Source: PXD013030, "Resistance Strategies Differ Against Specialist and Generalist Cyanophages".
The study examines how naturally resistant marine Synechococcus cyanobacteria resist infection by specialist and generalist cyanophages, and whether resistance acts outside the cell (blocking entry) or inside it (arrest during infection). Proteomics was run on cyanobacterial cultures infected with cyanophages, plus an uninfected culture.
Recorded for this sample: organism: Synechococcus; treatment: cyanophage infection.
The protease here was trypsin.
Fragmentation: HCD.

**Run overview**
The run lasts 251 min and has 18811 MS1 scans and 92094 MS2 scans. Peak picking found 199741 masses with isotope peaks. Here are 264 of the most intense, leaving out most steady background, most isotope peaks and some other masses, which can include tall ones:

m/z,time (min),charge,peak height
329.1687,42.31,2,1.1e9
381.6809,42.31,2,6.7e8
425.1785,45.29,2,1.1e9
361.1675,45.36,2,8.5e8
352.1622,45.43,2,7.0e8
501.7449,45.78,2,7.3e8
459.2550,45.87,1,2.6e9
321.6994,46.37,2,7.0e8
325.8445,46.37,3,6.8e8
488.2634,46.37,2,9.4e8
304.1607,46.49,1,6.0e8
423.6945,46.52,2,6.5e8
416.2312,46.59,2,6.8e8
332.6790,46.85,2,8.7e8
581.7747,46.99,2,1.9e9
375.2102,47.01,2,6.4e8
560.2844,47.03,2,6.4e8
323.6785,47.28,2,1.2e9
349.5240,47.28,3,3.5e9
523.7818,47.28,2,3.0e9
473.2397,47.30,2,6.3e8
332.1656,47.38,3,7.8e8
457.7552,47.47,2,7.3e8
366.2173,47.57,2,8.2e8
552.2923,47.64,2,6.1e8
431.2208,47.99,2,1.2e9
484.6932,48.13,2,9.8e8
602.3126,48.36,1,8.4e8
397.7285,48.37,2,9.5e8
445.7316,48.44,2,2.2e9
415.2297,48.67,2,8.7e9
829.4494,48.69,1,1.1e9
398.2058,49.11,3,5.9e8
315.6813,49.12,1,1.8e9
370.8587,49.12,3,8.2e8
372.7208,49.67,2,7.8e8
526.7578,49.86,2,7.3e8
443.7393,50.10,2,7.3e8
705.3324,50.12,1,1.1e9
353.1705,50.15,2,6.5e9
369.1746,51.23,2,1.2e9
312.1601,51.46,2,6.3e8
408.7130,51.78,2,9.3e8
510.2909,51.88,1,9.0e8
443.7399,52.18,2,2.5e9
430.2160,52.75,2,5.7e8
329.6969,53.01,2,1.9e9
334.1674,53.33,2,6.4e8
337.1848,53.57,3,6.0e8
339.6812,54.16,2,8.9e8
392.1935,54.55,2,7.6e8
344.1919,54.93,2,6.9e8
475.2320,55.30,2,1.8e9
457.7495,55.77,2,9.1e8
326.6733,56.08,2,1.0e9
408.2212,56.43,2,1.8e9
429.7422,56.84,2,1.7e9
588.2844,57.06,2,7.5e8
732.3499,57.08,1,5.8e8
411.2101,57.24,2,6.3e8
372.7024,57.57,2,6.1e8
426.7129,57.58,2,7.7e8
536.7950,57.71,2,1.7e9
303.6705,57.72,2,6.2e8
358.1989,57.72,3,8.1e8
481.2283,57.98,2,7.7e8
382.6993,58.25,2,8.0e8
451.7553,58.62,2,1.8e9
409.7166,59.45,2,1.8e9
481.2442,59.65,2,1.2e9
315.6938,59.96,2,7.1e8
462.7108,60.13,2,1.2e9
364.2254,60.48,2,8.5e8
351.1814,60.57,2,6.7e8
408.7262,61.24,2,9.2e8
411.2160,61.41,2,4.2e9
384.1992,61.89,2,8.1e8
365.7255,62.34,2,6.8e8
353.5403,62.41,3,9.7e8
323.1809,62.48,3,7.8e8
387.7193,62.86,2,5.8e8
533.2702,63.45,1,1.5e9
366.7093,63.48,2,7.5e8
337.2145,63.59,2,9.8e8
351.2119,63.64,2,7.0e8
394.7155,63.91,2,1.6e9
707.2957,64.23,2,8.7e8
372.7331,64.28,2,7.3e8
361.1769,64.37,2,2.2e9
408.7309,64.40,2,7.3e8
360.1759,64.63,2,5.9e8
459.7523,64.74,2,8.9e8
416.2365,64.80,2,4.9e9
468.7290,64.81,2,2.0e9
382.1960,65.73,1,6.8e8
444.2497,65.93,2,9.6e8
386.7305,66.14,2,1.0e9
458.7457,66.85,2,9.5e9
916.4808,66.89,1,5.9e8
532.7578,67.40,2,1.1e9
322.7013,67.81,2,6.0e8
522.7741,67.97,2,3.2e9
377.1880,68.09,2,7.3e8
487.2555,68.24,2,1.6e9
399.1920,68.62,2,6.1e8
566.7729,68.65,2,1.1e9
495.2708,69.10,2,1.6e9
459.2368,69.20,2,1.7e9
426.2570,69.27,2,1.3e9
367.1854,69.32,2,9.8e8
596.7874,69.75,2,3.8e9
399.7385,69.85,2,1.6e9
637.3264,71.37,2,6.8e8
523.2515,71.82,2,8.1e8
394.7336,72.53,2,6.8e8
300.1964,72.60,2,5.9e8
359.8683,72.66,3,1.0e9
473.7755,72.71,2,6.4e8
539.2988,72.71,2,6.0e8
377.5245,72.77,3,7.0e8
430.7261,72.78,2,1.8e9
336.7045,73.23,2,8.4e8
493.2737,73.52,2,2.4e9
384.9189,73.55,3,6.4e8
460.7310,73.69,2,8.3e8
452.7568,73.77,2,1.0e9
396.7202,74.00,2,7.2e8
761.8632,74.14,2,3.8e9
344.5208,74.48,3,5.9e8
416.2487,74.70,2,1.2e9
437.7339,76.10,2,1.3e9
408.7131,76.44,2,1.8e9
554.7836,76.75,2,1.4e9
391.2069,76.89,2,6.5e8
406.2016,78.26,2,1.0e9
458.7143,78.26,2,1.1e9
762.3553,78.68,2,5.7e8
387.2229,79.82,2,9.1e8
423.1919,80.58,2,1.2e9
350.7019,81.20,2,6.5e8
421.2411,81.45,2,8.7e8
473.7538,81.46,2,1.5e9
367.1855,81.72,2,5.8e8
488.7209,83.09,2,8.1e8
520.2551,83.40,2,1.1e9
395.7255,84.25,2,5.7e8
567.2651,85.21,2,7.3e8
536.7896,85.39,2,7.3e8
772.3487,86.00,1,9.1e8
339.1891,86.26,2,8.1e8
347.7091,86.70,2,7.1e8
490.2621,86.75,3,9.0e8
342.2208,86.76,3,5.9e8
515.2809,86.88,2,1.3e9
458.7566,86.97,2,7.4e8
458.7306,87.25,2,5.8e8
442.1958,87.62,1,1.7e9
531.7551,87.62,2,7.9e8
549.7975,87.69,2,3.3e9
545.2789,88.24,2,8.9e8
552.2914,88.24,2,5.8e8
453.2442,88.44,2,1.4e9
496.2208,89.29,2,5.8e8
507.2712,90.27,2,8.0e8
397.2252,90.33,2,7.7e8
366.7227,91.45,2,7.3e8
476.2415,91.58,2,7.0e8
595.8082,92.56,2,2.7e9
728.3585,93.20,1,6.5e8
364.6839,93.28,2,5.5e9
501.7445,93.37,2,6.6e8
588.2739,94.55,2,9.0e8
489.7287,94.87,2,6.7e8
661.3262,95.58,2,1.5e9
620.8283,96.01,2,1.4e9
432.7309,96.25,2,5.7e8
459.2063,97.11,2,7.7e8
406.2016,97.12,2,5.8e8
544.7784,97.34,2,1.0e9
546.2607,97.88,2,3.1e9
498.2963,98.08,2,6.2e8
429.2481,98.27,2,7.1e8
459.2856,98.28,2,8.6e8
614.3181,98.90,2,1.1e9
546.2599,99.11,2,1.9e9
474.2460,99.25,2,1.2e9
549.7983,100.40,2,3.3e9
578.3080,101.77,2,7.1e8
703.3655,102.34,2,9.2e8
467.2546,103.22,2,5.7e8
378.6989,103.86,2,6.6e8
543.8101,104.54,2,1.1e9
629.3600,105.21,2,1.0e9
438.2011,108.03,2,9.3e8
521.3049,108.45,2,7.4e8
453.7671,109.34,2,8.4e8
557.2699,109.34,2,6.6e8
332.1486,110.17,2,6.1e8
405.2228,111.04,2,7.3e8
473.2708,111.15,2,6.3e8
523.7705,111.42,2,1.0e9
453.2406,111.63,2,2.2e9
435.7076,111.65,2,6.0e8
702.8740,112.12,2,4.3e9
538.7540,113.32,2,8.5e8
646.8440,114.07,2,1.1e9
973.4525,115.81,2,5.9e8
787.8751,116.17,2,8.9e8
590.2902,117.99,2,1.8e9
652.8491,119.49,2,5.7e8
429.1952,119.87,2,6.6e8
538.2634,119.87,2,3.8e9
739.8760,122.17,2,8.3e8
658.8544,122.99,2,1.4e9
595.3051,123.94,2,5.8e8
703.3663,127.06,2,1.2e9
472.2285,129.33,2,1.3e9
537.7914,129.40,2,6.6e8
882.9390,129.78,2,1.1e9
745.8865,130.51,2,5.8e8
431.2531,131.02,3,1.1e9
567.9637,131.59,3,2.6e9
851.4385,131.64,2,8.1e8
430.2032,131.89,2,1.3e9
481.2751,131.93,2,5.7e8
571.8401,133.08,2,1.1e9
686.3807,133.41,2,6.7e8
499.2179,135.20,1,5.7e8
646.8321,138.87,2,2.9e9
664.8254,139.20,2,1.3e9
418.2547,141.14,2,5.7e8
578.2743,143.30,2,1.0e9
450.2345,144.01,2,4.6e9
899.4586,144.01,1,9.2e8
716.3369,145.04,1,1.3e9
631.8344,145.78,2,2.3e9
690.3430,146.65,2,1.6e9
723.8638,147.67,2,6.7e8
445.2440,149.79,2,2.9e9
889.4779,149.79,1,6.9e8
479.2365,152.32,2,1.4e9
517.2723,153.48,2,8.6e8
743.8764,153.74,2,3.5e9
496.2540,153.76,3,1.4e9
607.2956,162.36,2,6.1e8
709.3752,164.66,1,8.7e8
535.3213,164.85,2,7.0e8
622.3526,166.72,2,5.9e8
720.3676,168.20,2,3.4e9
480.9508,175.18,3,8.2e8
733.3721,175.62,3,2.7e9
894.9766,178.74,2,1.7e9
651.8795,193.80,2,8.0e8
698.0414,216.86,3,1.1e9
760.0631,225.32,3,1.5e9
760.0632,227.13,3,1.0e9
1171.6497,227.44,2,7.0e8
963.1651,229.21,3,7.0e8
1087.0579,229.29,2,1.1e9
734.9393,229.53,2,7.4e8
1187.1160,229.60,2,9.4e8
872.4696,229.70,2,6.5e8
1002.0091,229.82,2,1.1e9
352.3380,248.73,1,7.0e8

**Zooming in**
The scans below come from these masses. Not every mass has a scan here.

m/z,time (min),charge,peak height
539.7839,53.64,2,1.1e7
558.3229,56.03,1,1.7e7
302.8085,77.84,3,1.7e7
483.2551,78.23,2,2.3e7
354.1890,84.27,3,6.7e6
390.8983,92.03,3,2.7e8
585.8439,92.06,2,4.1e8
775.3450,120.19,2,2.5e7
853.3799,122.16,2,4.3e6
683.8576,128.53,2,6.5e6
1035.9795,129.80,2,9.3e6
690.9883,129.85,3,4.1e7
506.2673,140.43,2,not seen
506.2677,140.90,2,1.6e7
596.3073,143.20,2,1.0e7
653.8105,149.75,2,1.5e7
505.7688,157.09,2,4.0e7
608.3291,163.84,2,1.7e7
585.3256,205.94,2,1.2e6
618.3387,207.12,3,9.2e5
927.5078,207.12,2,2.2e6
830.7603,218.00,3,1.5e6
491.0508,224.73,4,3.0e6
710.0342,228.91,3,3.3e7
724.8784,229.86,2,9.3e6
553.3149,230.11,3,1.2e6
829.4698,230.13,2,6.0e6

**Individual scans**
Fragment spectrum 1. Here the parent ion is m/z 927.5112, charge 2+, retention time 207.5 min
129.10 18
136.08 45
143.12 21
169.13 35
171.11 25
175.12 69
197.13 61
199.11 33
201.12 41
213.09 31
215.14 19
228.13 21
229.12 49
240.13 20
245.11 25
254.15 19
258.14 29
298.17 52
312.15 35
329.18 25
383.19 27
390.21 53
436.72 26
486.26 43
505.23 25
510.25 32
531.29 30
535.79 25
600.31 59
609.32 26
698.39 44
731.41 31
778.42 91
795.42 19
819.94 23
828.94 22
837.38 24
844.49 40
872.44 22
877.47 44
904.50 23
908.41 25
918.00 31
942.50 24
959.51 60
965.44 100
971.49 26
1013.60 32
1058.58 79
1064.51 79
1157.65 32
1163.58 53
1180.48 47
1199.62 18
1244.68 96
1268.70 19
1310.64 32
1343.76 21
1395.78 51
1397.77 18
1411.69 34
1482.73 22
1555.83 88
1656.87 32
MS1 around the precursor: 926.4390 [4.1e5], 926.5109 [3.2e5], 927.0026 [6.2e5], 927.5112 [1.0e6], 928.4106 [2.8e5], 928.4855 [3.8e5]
Fragment matches: 175.12 = y1 | 531.29 = y4 | 731.41 = y6 | 844.49 = y7 | 959.51 = y8 | 1058.58 = y9 | 1157.65 = y10 | 1244.68 = y11 | 1343.76 = y12 | 1555.83 = y14 | 778.42 = y14++ | 1656.87 = y15 | 828.94 = y15++ | 877.47 = y16++ | 197.13 = b2 | 298.17 = b3 | 510.25 = b5 | 609.32 = b6 | 795.42 = b8 | 819.94 = y15-H2O++ | 169.13 = a2 | 918.00 = prec-H2O++ | 171.11 = int. PT-CO | 199.11 = int. PT | 201.12 = int. TV | 213.09 = int. PN[Deamidated] | 215.14 = int. LT | 228.13 = int. NL | 229.12 = int. DL | 312.15 = int. PN[Deamidated]V
Match: VPTPN[Deamidated]VSVVDLTVNLER isolated at M+1 - 90%

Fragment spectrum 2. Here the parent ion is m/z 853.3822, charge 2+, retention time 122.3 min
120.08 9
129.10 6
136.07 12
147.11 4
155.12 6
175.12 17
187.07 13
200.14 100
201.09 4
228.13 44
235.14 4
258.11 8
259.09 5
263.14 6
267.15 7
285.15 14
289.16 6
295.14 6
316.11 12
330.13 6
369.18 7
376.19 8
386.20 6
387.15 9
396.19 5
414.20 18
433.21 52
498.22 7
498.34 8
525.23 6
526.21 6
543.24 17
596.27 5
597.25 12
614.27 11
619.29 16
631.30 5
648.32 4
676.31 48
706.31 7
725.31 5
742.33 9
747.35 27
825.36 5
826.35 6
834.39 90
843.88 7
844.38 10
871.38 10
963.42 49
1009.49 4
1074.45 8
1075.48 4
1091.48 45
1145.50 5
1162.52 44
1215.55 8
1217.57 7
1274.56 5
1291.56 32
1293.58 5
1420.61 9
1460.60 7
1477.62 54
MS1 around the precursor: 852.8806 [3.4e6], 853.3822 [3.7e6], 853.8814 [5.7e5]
Fragment matches: 175.12 = y1 | 289.16 = y2 | 376.19 = y3 | 433.21 = y4 | 619.29 = y5 | 676.31 = y6 | 747.35 = y7 | 834.39 = y8 | 963.42 = y9 | 1091.48 = y10 | 1162.52 = y11 | 1291.56 = y12 | 1420.61 = y13 | 1477.62 = y14 | 1074.45 = y10-NH3 | 1145.50 = y11-NH3 | 1460.60 = y14-NH3 | 526.21 = b5-H2O | 597.25 = b6-H2O | 725.31 = b7-H2O | 187.07 = int. GE | 201.09 = int. EA | 258.11 = int. QE | 259.09 = int. EE | 316.11 = int. GEE | 330.13 = int. EEA | 387.15 = int. GEEA
Match: DIGEEAQESAGWGSNR - 90%

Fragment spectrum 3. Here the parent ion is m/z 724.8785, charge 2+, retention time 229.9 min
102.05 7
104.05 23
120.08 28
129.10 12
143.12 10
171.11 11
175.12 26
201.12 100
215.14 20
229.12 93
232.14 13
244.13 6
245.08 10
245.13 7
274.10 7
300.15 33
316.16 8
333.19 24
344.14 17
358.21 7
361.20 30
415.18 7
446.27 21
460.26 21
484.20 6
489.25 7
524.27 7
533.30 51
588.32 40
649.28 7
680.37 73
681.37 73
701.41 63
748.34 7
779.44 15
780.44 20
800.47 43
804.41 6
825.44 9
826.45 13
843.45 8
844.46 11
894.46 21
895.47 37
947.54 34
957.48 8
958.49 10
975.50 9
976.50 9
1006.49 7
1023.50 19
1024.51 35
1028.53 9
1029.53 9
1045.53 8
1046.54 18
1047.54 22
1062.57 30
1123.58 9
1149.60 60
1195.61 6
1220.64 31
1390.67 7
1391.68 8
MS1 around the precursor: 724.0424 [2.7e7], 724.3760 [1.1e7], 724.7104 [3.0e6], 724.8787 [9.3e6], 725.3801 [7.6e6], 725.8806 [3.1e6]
Fragment matches: 175.12 = y1 | 361.20 = y2 | 460.26 = y3 | 588.32 = y4 | 701.41 = y5 | 800.47 = y6 | 947.54 = y7 | 1062.57 = y8 | 1149.60 = y9 | 1220.64 = y10 | 229.12 = b2 | 300.15 = b3 | 649.28 = b6 | 748.34 = b7 | 1045.53 = y8-NH3 | 484.20 = b5-H2O | 201.12 = a2 | 274.10 = int. ASD | 120.08 = immonium F
Match: DLASDFVLQVWR - 99%

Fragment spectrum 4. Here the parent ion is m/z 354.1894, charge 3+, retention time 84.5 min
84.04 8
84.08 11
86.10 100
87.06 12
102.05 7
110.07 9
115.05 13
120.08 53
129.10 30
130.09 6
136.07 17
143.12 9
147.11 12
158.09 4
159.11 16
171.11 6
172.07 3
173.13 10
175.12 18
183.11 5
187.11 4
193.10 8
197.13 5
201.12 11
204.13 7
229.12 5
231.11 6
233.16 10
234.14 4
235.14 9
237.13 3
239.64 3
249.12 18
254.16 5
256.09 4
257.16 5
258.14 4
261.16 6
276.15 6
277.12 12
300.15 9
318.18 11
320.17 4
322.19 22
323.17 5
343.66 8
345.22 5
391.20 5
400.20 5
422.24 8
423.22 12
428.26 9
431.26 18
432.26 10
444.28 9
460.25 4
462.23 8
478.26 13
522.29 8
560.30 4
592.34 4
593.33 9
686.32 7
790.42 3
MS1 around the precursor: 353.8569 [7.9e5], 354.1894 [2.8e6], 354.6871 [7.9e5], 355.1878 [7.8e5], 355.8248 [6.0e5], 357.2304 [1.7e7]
Fragment matches: 175.12 = y1 | 391.20 = y3 | 462.23 = y4 | 300.15 = y5++ | 686.32 = y6 | 343.66 = y6++ | 400.20 = y7++ | 261.16 = b2 | 158.09 = y1-NH3 | 233.16 = a2 | 84.04 = immonium E-H2O | 86.10 = immonium L/I | 102.05 = immonium E | 110.07 = immonium H | 120.08 = immonium F
Match: LFLSHASER isolated at M+1 - 85%

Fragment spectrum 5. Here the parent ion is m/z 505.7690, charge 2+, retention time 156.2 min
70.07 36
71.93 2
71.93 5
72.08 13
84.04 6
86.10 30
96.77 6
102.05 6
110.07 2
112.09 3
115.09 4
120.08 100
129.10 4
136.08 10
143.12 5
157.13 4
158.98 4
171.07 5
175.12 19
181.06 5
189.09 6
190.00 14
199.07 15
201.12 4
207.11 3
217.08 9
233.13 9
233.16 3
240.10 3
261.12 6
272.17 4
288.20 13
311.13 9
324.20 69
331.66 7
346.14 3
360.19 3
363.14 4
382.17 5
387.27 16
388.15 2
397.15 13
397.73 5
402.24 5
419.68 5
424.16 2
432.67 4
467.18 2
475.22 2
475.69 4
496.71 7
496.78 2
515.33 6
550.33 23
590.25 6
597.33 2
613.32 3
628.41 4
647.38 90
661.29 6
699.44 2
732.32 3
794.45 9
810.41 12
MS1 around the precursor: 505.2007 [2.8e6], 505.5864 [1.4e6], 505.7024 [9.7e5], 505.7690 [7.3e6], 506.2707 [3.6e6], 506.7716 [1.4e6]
Fragment matches: 175.12 = y1 | 288.20 = y2 | 387.27 = y3 | 550.33 = y4 | 647.38 = y5 | 324.20 = y5++ | 794.45 = y6 | 397.73 = y6++ | 217.08 = b2 | 199.07 = b2-H2O | 346.14 = b3-H2O | 102.05 = a1 | 189.09 = a2 | 233.13 = int. PY-CO | 261.12 = int. PY | 360.19 = int. PYV | 70.07 = immonium P | 72.08 = immonium V | 84.04 = immonium E-H2O | 86.10 = immonium L/I | 112.09 = immonium R-NH3 | 120.08 = immonium F | 136.08 = immonium Y
Match: ESFPYVLR - 99%

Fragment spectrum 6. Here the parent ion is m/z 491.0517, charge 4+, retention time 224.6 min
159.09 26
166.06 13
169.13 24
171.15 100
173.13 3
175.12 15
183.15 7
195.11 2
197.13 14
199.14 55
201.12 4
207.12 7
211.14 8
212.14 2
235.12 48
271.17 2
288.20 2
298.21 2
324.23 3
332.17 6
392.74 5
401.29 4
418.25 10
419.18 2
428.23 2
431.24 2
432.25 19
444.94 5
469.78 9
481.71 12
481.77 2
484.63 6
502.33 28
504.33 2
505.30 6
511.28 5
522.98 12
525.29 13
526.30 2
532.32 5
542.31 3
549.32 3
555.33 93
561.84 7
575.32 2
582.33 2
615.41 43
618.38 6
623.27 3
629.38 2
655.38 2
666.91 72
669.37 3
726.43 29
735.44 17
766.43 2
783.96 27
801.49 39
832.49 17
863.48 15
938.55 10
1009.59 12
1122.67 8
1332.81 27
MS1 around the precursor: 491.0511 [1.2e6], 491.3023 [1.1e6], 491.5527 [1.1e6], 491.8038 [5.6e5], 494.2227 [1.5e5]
Fragment matches: no assignments
Match: unknown

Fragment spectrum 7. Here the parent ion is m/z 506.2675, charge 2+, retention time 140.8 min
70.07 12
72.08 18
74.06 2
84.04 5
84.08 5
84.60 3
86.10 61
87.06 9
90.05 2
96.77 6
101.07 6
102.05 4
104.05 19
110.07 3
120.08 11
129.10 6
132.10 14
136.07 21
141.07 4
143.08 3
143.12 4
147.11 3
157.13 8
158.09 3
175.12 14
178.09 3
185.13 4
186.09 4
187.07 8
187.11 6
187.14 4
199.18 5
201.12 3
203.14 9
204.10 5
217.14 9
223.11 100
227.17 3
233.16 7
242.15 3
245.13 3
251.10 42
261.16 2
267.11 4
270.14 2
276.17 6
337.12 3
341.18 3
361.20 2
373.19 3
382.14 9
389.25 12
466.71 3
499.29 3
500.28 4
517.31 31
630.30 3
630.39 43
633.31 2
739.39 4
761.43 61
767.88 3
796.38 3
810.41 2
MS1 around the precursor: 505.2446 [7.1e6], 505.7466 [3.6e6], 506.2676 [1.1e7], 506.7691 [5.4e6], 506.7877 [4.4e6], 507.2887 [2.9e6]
Fragment matches: 175.12 = y1 | 276.17 = y2 | 389.25 = y3 | 517.31 = y4 | 630.39 = y5 | 761.43 = y6 | 251.10 = b2 | 382.14 = b3 | 158.09 = y1-NH3 | 499.29 = y4-H2O | 500.28 = y4-NH3 | 223.11 = a2 | 217.14 = int. ML-CO | 242.15 = int. LQ | 245.13 = int. ML | 373.19 = int. MLQ | 74.06 = immonium T | 84.04 = immonium Q-NH3 | 86.10 = immonium L/I | 101.07 = immonium Q | 104.05 = immonium M | 136.07 = immonium Y
Match: SYMLQLTR - 99%

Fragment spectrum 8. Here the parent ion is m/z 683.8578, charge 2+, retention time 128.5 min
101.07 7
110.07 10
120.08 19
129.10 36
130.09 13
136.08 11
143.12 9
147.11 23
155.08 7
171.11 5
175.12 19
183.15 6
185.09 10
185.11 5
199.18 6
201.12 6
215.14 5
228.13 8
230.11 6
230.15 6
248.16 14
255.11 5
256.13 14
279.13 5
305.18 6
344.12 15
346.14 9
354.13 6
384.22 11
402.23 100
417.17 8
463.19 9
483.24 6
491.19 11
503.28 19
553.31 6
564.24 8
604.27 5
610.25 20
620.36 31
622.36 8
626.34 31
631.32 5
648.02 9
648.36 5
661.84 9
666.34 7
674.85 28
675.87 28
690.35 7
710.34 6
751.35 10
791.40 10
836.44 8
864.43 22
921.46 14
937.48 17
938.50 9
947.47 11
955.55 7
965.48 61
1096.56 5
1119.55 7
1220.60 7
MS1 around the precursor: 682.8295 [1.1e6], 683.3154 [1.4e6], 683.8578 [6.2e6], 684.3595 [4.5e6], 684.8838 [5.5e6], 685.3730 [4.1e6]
Fragment matches: 147.11 = y1 | 248.16 = y2 | 305.18 = y3 | 402.23 = y4 | 503.28 = y5 | 626.34 = y11++ | 751.35 = b6 | 864.43 = b7 | 965.48 = b8 | 483.24 = b8++ | 1119.55 = b10 | 1220.60 = b11 | 129.10 = y1-H2O | 130.09 = y1-NH3 | 230.15 = y2-H2O | 384.22 = y4-H2O | 255.11 = b2-NH3 | 947.47 = b8-H2O | 836.44 = a7 | 937.48 = a8 | 674.85 = prec-H2O++ | 155.08 = int. PG | 215.14 = int. IT | 256.13 = int. TPG | 101.07 = immonium Q | 120.08 = immonium F
Match: DRGQFFITPGTK - 99%

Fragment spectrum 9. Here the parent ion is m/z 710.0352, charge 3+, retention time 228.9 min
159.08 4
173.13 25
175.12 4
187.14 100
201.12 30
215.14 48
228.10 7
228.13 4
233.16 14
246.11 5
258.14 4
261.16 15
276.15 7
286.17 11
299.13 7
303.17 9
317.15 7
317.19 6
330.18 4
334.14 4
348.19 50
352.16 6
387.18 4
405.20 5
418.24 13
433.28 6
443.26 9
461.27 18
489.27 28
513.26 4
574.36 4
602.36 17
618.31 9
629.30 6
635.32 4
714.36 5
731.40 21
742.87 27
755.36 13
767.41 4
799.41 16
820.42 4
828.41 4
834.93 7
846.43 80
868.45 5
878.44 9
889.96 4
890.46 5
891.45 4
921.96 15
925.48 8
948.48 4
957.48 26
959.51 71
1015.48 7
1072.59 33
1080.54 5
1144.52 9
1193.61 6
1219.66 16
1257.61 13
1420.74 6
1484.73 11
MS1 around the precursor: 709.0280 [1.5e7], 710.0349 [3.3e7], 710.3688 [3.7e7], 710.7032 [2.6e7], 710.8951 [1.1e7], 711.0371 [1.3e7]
Fragment matches: no assignments
Match: unassigned

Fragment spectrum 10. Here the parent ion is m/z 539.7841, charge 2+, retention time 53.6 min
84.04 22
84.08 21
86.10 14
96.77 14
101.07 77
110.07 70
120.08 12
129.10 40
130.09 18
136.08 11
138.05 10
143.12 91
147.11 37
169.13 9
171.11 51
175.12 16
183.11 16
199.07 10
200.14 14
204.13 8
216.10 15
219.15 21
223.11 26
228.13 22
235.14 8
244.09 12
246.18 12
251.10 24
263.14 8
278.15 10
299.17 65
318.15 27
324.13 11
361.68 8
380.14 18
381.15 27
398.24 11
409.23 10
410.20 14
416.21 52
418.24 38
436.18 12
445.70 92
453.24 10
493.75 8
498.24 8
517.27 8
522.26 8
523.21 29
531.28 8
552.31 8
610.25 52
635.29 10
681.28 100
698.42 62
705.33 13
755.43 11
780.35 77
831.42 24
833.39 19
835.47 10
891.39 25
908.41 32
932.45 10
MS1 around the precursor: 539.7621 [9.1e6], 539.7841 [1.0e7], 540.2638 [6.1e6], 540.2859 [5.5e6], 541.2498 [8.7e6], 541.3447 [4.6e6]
Fragment matches: 147.11 = y1 | 246.18 = y2 | 698.42 = y6 | 835.47 = y7 | 418.24 = y7++ | 244.09 = b2 | 381.15 = b3 | 705.33 = b6 | 833.39 = b7 | 932.45 = b8 | 129.10 = y1-H2O | 130.09 = y1-NH3 | 216.10 = a2 | 453.24 = int. PQVQ | 552.31 = int. PQVQV | 84.04 = immonium E-H2O | 84.08 = immonium K-NH3 | 101.07 = immonium Q | 110.07 = immonium H
Match: [Carbamidomethyl]-GEHPQVQVK - 40%; or GE[Carbamidomethyl]HPQVQVK - 15%
The doubt is over which residue is modified.

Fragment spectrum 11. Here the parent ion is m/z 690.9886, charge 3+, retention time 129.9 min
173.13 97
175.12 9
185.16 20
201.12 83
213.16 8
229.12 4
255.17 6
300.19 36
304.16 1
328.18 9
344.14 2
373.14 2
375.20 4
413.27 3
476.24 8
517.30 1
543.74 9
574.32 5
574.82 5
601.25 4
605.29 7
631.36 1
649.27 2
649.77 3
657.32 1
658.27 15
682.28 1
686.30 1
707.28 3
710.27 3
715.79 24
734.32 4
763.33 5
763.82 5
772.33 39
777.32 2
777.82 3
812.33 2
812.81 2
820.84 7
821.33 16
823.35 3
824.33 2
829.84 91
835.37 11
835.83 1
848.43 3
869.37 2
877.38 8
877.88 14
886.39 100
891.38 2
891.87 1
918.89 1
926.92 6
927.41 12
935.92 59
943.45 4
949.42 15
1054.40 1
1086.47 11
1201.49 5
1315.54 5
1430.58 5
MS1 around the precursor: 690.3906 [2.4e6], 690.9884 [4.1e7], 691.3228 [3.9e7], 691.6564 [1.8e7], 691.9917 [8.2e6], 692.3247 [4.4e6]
Fragment matches: 175.12 = y1 | 304.16 = y2 | 375.20 = y3 | 476.24 = y4 | 605.29 = y5 | 734.32 = y6 | 835.37 = y7 | 949.42 = y8 | 1086.47 = y9 | 543.74 = y9++ | 1201.49 = y10 | 601.25 = y10++ | 1315.54 = y11 | 658.27 = y11++ | 1430.58 = y12 | 715.79 = y12++ | 772.33 = y13++ | 829.84 = y14++ | 886.39 = y15++ | 935.92 = y16++ | 201.12 = b2 | 300.19 = b3 | 413.27 = b4 | 649.27 = y11-H2O++ | 649.77 = y11-NH3++ | 707.28 = y12-NH3++ | 763.33 = y13-H2O++ | 763.82 = y13-NH3++ | 820.84 = y14-H2O++ | 821.33 = y14-NH3++ | 877.38 = y15-H2O++ | 877.88 = y15-NH3++ | 926.92 = y16-H2O++ | 927.41 = y16-NH3++ | 173.13 = a2 | 185.16 = int. LV-CO | 213.16 = int. LV | 229.12 = int. ID | 328.18 = int. VID | 344.14 = int. DID
Match: SLVIDIDNDHNTEETAER - 99%

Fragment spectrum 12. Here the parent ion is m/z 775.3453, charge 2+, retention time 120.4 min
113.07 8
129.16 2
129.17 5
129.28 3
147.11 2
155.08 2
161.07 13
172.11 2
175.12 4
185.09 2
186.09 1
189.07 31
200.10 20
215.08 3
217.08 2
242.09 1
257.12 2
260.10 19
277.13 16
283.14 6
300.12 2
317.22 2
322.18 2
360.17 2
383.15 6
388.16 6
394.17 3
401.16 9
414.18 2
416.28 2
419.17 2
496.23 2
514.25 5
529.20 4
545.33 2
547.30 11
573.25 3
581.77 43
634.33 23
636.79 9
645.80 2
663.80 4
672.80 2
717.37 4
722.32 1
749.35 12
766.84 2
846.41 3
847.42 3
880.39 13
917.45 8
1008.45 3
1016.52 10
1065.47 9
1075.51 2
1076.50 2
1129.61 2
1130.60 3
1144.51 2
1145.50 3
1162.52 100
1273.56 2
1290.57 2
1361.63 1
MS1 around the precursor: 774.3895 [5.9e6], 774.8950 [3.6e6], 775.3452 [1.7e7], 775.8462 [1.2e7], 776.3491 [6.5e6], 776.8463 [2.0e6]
Fragment matches: no assignments
Match: unknown

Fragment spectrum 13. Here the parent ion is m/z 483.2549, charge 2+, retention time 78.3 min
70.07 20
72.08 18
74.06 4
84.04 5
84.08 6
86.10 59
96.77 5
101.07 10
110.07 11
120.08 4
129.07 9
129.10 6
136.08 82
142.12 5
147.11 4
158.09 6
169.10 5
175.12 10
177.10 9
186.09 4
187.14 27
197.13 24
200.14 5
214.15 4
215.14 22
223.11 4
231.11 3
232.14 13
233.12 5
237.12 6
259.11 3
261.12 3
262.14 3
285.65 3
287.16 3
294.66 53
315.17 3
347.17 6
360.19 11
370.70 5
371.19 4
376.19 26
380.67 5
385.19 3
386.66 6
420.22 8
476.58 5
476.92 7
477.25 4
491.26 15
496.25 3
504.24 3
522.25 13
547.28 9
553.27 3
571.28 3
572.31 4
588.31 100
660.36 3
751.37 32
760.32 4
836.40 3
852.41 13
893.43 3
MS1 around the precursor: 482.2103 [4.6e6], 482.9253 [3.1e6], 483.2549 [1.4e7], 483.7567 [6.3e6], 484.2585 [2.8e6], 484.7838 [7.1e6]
Fragment matches: 175.12 = y1 | 232.14 = y2 | 420.22 = y4 | 491.26 = y5 | 588.31 = y6 | 294.66 = y6++ | 751.37 = y7 | 376.19 = y7++ | 852.41 = y8 | 215.14 = b2 | 158.09 = y1-NH3 | 571.28 = y6-NH3 | 285.65 = y6-H2O++ | 197.13 = b2-H2O | 360.19 = b3-H2O | 187.14 = a2 | 169.10 = int. PA | 261.12 = int. YP | 70.07 = immonium P | 74.06 = immonium T | 86.10 = immonium L/I | 136.08 = immonium Y
Match: ITYPASTGR - 99%

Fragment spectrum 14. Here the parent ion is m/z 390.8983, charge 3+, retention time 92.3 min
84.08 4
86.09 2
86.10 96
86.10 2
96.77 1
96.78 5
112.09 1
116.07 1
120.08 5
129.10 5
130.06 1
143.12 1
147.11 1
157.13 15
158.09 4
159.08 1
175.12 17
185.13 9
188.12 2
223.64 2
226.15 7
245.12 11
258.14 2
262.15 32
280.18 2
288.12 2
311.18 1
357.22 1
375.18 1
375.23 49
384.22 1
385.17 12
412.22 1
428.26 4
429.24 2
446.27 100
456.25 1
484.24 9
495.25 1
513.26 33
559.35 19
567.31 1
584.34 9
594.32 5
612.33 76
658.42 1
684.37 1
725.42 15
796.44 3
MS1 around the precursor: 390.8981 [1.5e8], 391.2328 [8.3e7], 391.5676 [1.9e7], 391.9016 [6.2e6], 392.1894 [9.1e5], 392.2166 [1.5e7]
Fragment matches: 175.12 = y1 | 262.15 = y2 | 375.23 = y3 | 188.12 = y3++ | 446.27 = y4 | 223.64 = y4++ | 559.35 = y5 | 280.18 = y5++ | 658.42 = y6 | 226.15 = b2 | 384.22 = b4 | 513.26 = b5 | 612.33 = b6 | 725.42 = b7 | 796.44 = b8 | 158.09 = y1-NH3 | 245.12 = y2-NH3 | 357.22 = y3-H2O | 428.26 = y4-H2O | 429.24 = y4-NH3 | 495.25 = b5-H2O | 594.32 = b6-H2O | 584.34 = a6 | 157.13 = int. LA-CO | 159.08 = int. TG | 185.13 = int. LA | 288.12 = int. TGE | 385.17 = int. PTGE | 484.24 = int. PTGEV | 84.08 = immonium K-NH3 | 86.10 = immonium L/I | 112.09 = immonium R-NH3
Match: KPTGEVLAISR - 99%

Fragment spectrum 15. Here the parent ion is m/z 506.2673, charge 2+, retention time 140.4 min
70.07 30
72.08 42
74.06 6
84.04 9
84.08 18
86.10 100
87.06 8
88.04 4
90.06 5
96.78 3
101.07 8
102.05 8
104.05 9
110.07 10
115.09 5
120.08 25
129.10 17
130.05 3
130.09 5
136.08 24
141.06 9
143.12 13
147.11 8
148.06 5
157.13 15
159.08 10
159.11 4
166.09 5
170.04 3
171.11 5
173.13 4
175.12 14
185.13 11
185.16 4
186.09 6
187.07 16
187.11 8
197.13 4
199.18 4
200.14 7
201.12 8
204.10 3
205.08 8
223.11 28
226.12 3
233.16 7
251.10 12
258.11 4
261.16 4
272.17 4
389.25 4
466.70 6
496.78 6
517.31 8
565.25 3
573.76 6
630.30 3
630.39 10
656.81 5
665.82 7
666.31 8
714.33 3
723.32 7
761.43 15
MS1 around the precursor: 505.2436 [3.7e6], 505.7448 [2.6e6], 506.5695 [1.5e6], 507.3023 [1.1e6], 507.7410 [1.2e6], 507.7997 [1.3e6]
The same precursor as scan 7 and at about the same time. The peaks in common include that scan's b2, y1, y3, y4, y5 and y6.
Fragment matches: 175.12 = y1 | 389.25 = y3 | 517.31 = y4 | 630.39 = y5 | 761.43 = y6 | 251.10 = b2 | 223.11 = a2 | 74.06 = immonium T | 84.04 = immonium Q-NH3 | 86.10 = immonium L/I | 101.07 = immonium Q | 104.05 = immonium M | 136.08 = immonium Y
Match: SYMLQLTR - 75%

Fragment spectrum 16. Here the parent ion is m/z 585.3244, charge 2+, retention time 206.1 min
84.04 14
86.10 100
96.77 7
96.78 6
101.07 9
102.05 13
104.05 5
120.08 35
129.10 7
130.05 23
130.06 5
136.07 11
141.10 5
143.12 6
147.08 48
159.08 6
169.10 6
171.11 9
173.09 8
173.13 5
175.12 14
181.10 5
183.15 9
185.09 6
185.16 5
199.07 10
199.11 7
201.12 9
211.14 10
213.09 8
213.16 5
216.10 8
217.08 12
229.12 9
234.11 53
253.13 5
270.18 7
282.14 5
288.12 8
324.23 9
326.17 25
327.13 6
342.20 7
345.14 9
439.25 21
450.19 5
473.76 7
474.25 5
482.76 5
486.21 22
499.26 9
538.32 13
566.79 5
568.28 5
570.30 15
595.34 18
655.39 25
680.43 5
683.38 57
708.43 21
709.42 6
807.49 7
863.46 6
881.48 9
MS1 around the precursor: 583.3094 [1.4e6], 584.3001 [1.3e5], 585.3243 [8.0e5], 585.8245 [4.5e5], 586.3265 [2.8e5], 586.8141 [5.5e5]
Fragment matches: 147.08 = y1 | 234.11 = y2 | 213.09 = b2 | 326.17 = b3 | 439.25 = b4 | 538.32 = b5 | 595.34 = b6 | 708.43 = b7 | 807.49 = b8 | 130.05 = y1-NH3 | 216.10 = y2-H2O | 217.08 = y2-NH3 | 345.14 = y3-H2O | 185.09 = a2 | 680.43 = a7 | 143.12 = int. GI-CO | 171.11 = int. GI | 183.15 = int. PI-CO | 185.16 = int. LV-CO | 201.12 = int. VE-CO | 211.14 = int. PI | 213.16 = int. LV | 229.12 = int. VE | 270.18 = int. LVG | 324.23 = int. PIL | 84.04 = immonium E-H2O | 86.10 = immonium L/I | 101.07 = immonium Q | 102.05 = immonium E
Match: DPILVGIVESQ - 99%

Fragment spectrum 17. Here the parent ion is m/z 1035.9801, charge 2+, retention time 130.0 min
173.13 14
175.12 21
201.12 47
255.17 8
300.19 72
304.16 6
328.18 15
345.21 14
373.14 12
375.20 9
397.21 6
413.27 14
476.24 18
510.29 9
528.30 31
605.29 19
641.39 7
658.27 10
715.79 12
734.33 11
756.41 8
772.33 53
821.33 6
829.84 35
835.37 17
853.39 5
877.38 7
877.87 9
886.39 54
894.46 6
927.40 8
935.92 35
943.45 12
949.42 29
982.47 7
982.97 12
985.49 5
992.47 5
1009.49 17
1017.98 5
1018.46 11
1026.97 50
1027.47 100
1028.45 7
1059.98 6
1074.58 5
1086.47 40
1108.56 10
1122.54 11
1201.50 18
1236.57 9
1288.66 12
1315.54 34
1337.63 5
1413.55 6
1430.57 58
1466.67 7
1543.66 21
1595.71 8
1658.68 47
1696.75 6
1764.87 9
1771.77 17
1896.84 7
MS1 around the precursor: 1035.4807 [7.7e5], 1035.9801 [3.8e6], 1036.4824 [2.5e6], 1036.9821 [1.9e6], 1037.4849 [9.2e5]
Same neutral mass as scan 11, in a different charge state and at about the same time. Recurring here: that scan's y11, y11++, y12, y12++, y13++, y14++, y15++ and y16++.
Fragment matches: 175.12 = y1 | 304.16 = y2 | 375.20 = y3 | 476.24 = y4 | 605.29 = y5 | 734.33 = y6 | 835.37 = y7 | 949.42 = y8 | 1086.47 = y9 | 1201.50 = y10 | 1315.54 = y11 | 658.27 = y11++ | 1430.57 = y12 | 715.79 = y12++ | 1543.66 = y13 | 772.33 = y13++ | 1658.68 = y14 | 829.84 = y14++ | 1771.77 = y15 | 886.39 = y15++ | 935.92 = y16++ | 992.47 = y17++ | 201.12 = b2 | 300.19 = b3 | 413.27 = b4 | 528.30 = b5 | 641.39 = b6 | 756.41 = b7 | 985.49 = b9 | 1122.54 = b10 | 1236.57 = b11 | 1337.63 = b12 | 1466.67 = b13 | 1595.71 = b14 | 1696.75 = b15 | 1896.84 = b17 | 1413.55 = y12-NH3 | 821.33 = y14-NH3++ | 877.38 = y15-H2O++ | 877.87 = y15-NH3++ | 927.40 = y16-NH3++ | 510.29 = b5-H2O | 173.13 = a2 | 1026.97 = prec-H2O++ | 1027.47 = prec-NH3++ | 328.18 = int. VID
Match: SLVIDIDNDHNTEETAER - 99%

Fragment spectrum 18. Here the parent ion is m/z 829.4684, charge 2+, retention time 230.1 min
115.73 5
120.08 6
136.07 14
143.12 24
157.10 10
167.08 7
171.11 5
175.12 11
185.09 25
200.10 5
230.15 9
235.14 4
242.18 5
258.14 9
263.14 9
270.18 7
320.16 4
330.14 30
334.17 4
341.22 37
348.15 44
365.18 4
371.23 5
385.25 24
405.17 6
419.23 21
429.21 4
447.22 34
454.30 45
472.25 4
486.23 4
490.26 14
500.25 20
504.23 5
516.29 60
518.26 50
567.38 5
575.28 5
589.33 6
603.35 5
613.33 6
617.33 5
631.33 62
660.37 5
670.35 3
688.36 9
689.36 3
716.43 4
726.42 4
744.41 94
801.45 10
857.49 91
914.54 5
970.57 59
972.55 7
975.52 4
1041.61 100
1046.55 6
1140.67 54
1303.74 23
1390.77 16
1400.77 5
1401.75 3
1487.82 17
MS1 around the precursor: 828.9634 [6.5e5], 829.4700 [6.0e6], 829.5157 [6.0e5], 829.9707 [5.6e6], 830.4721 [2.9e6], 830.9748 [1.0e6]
Fragment matches: 175.12 = y1 | 385.25 = y3 | 516.29 = y4 | 744.41 = y6 | 857.49 = y7 | 970.57 = y8 | 1041.61 = y9 | 1140.67 = y10 | 1303.74 = y11 | 1390.77 = y12 | 1487.82 = y13 | 171.11 = b2 | 518.26 = b5 | 617.33 = b6 | 688.36 = b7 | 801.45 = b8 | 914.54 = b9 | 500.25 = b5-H2O | 670.35 = b7-H2O | 143.12 = a2 | 490.26 = a5 | 589.33 = a6 | 660.37 = a7 | 157.10 = int. PS-CO | 167.08 = int. PS-H2O | 185.09 = int. PS | 235.14 = int. YV-CO | 263.14 = int. YV | 330.14 = int. PSY-H2O | 334.17 = int. YVA | 348.15 = int. PSY | 447.22 = int. PSYV | 136.07 = immonium Y
Match: GIPSYVAILLDMPLR - 99%

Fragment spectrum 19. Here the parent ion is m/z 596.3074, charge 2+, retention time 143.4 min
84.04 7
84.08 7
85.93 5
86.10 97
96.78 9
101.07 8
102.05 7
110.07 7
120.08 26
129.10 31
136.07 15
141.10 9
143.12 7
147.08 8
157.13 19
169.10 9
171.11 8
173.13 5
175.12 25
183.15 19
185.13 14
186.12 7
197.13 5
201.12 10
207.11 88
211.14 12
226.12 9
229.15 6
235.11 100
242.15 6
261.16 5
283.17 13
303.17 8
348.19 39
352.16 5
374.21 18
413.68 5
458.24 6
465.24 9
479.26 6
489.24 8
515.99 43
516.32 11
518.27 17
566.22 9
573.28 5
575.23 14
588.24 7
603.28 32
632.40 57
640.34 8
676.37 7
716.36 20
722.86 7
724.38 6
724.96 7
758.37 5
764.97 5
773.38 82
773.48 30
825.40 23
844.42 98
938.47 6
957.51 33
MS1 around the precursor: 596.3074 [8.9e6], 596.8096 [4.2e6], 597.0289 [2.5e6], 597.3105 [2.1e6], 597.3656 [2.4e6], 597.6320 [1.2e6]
Fragment matches: 175.12 = y1 | 303.17 = y2 | 374.21 = y3 | 489.24 = y4 | 603.28 = y5 | 716.36 = y6 | 773.38 = y7 | 844.42 = y8 | 957.51 = y9 | 479.26 = y9++ | 235.11 = b2 | 348.19 = b3 | 458.24 = b5-H2O | 207.11 = a2 | 143.12 = int. GL-CO | 157.13 = int. LA-CO | 171.11 = int. GL | 185.13 = int. LA | 242.15 = int. LAG | 261.16 = int. FL | 84.04 = immonium Q-NH3 | 86.10 = immonium L/I | 101.07 = immonium Q | 120.08 = immonium F
Match: SFLAGLNDAQR - 99%

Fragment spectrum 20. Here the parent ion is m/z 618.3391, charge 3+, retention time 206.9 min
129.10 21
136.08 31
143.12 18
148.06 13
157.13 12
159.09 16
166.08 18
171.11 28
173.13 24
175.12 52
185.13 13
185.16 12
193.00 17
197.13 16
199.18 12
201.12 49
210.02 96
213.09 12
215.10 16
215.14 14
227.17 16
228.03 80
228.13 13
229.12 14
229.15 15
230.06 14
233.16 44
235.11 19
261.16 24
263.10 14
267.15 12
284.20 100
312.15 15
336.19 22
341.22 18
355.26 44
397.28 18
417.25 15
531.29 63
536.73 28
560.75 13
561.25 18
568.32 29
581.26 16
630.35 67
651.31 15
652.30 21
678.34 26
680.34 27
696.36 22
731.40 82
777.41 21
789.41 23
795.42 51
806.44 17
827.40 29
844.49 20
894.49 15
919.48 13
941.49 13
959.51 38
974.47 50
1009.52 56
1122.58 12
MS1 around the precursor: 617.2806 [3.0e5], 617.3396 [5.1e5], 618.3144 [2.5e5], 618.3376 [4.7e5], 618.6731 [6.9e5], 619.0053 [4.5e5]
Fragment matches: 175.12 = y1 | 417.25 = y3 | 531.29 = y4 | 630.35 = y5 | 731.40 = y6 | 844.49 = y7 | 959.51 = y8 | 197.13 = b2 | 696.36 = b7 | 795.42 = b8 | 894.49 = b9 | 1009.52 = b10 | 941.49 = y8-H2O | 678.34 = b7-H2O | 777.41 = b8-H2O | 312.15 = int. PN[Deamidated]V
Match: VPTPN[Deamidated]VSVVDLTVNLER - 90%

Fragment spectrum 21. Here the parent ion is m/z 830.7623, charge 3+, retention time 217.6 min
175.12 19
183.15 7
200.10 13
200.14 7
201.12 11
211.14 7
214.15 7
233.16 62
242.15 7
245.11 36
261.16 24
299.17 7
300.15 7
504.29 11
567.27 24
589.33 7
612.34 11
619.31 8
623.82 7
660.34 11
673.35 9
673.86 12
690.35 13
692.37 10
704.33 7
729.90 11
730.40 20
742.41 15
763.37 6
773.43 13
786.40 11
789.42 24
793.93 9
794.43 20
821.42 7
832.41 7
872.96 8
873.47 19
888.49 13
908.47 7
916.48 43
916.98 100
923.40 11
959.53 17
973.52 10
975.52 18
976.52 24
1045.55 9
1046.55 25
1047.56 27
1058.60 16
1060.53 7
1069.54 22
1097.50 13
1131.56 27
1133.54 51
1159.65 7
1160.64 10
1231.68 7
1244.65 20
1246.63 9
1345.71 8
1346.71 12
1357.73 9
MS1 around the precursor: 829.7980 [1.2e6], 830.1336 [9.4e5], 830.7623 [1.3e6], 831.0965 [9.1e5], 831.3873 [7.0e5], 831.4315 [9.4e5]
Fragment matches: 175.12 = y1 | 763.37 = y7 | 923.40 = y8 | 1133.54 = y10 | 567.27 = y10++ | 623.82 = y11++ | 589.33 = b5 | 832.41 = b7 | 1060.53 = b9 | 1131.56 = b10 | 1244.65 = b11 | 1357.73 = b12 | 1069.54 = y10-CH4SO | 821.42 = y15-NH3++ | 300.15 = int. AID
Match: KFEAIDQIDAILPLC[Carbamidomethyl]DGVM[Oxidation]VAR - 90%

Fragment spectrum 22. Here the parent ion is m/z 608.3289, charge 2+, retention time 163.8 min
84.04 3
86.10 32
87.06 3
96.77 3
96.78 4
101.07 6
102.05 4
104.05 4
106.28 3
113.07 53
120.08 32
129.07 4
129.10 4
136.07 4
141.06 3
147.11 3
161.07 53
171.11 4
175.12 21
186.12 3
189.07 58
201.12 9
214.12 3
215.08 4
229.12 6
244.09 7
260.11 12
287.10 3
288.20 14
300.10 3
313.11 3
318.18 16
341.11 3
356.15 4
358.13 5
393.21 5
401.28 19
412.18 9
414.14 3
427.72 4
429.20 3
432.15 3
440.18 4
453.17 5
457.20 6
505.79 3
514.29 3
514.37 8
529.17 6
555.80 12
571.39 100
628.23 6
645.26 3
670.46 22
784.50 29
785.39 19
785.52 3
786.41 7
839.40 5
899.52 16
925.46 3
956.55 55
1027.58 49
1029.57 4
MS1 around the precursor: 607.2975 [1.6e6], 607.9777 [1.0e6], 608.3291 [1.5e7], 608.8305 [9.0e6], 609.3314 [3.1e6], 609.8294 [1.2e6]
Fragment matches: 175.12 = y1 | 288.20 = y2 | 401.28 = y3 | 514.37 = y4 | 571.39 = y5 | 670.46 = y6 | 784.50 = y7 | 899.52 = y8 | 956.55 = y9 | 1027.58 = y10 | 514.29 = y10++ | 189.07 = b2 | 260.11 = b3 | 432.15 = b5 | 645.26 = b7 | 505.79 = y10-NH3++ | 414.14 = b5-H2O | 529.17 = b6-NH3 | 628.23 = b7-NH3 | 161.07 = a2 | 101.07 = int. AG-CO | 129.07 = int. AG | 171.11 = int. GL | 186.12 = int. NV-CO | 214.12 = int. NV | 244.09 = int. AGD | 287.10 = int. GDN | 358.13 = int. AGDN | 86.10 = immonium L/I | 87.06 = immonium N | 104.05 = immonium M
Match: GMAGDNVGLLLR - 99%

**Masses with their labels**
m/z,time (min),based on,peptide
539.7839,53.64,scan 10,[Carbamidomethyl]-GEHPQVQVK (only a guess)
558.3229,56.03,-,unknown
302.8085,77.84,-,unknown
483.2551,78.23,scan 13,ITYPASTGR
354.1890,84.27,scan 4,LFLSHASER isolated at M+1
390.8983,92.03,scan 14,KPTGEVLAISR
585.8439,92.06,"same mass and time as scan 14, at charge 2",KPTGEVLAISR
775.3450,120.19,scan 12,unknown
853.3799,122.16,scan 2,DIGEEAQESAGWGSNR
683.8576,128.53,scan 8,DRGQFFITPGTK
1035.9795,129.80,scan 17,SLVIDIDNDHNTEETAER
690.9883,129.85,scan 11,SLVIDIDNDHNTEETAER
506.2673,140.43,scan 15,SYMLQLTR (uncertain)
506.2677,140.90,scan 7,SYMLQLTR
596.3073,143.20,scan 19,SFLAGLNDAQR
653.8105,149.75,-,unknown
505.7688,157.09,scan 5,ESFPYVLR
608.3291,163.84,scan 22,GMAGDNVGLLLR
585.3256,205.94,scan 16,DPILVGIVESQ
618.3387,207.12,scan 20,VPTPN[Deamidated]VSVVDLTVNLER
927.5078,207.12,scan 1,VPTPN[Deamidated]VSVVDLTVNLER isolated at M+1
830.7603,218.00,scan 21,KFEAIDQIDAILPLC[Carbamidomethyl]DGVM[Oxidation]VAR
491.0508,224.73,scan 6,unknown
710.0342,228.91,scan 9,unknown
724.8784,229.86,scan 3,DLASDFVLQVWR
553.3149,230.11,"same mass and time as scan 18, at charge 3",GIPSYVAILLDMPLR
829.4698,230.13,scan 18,GIPSYVAILLDMPLR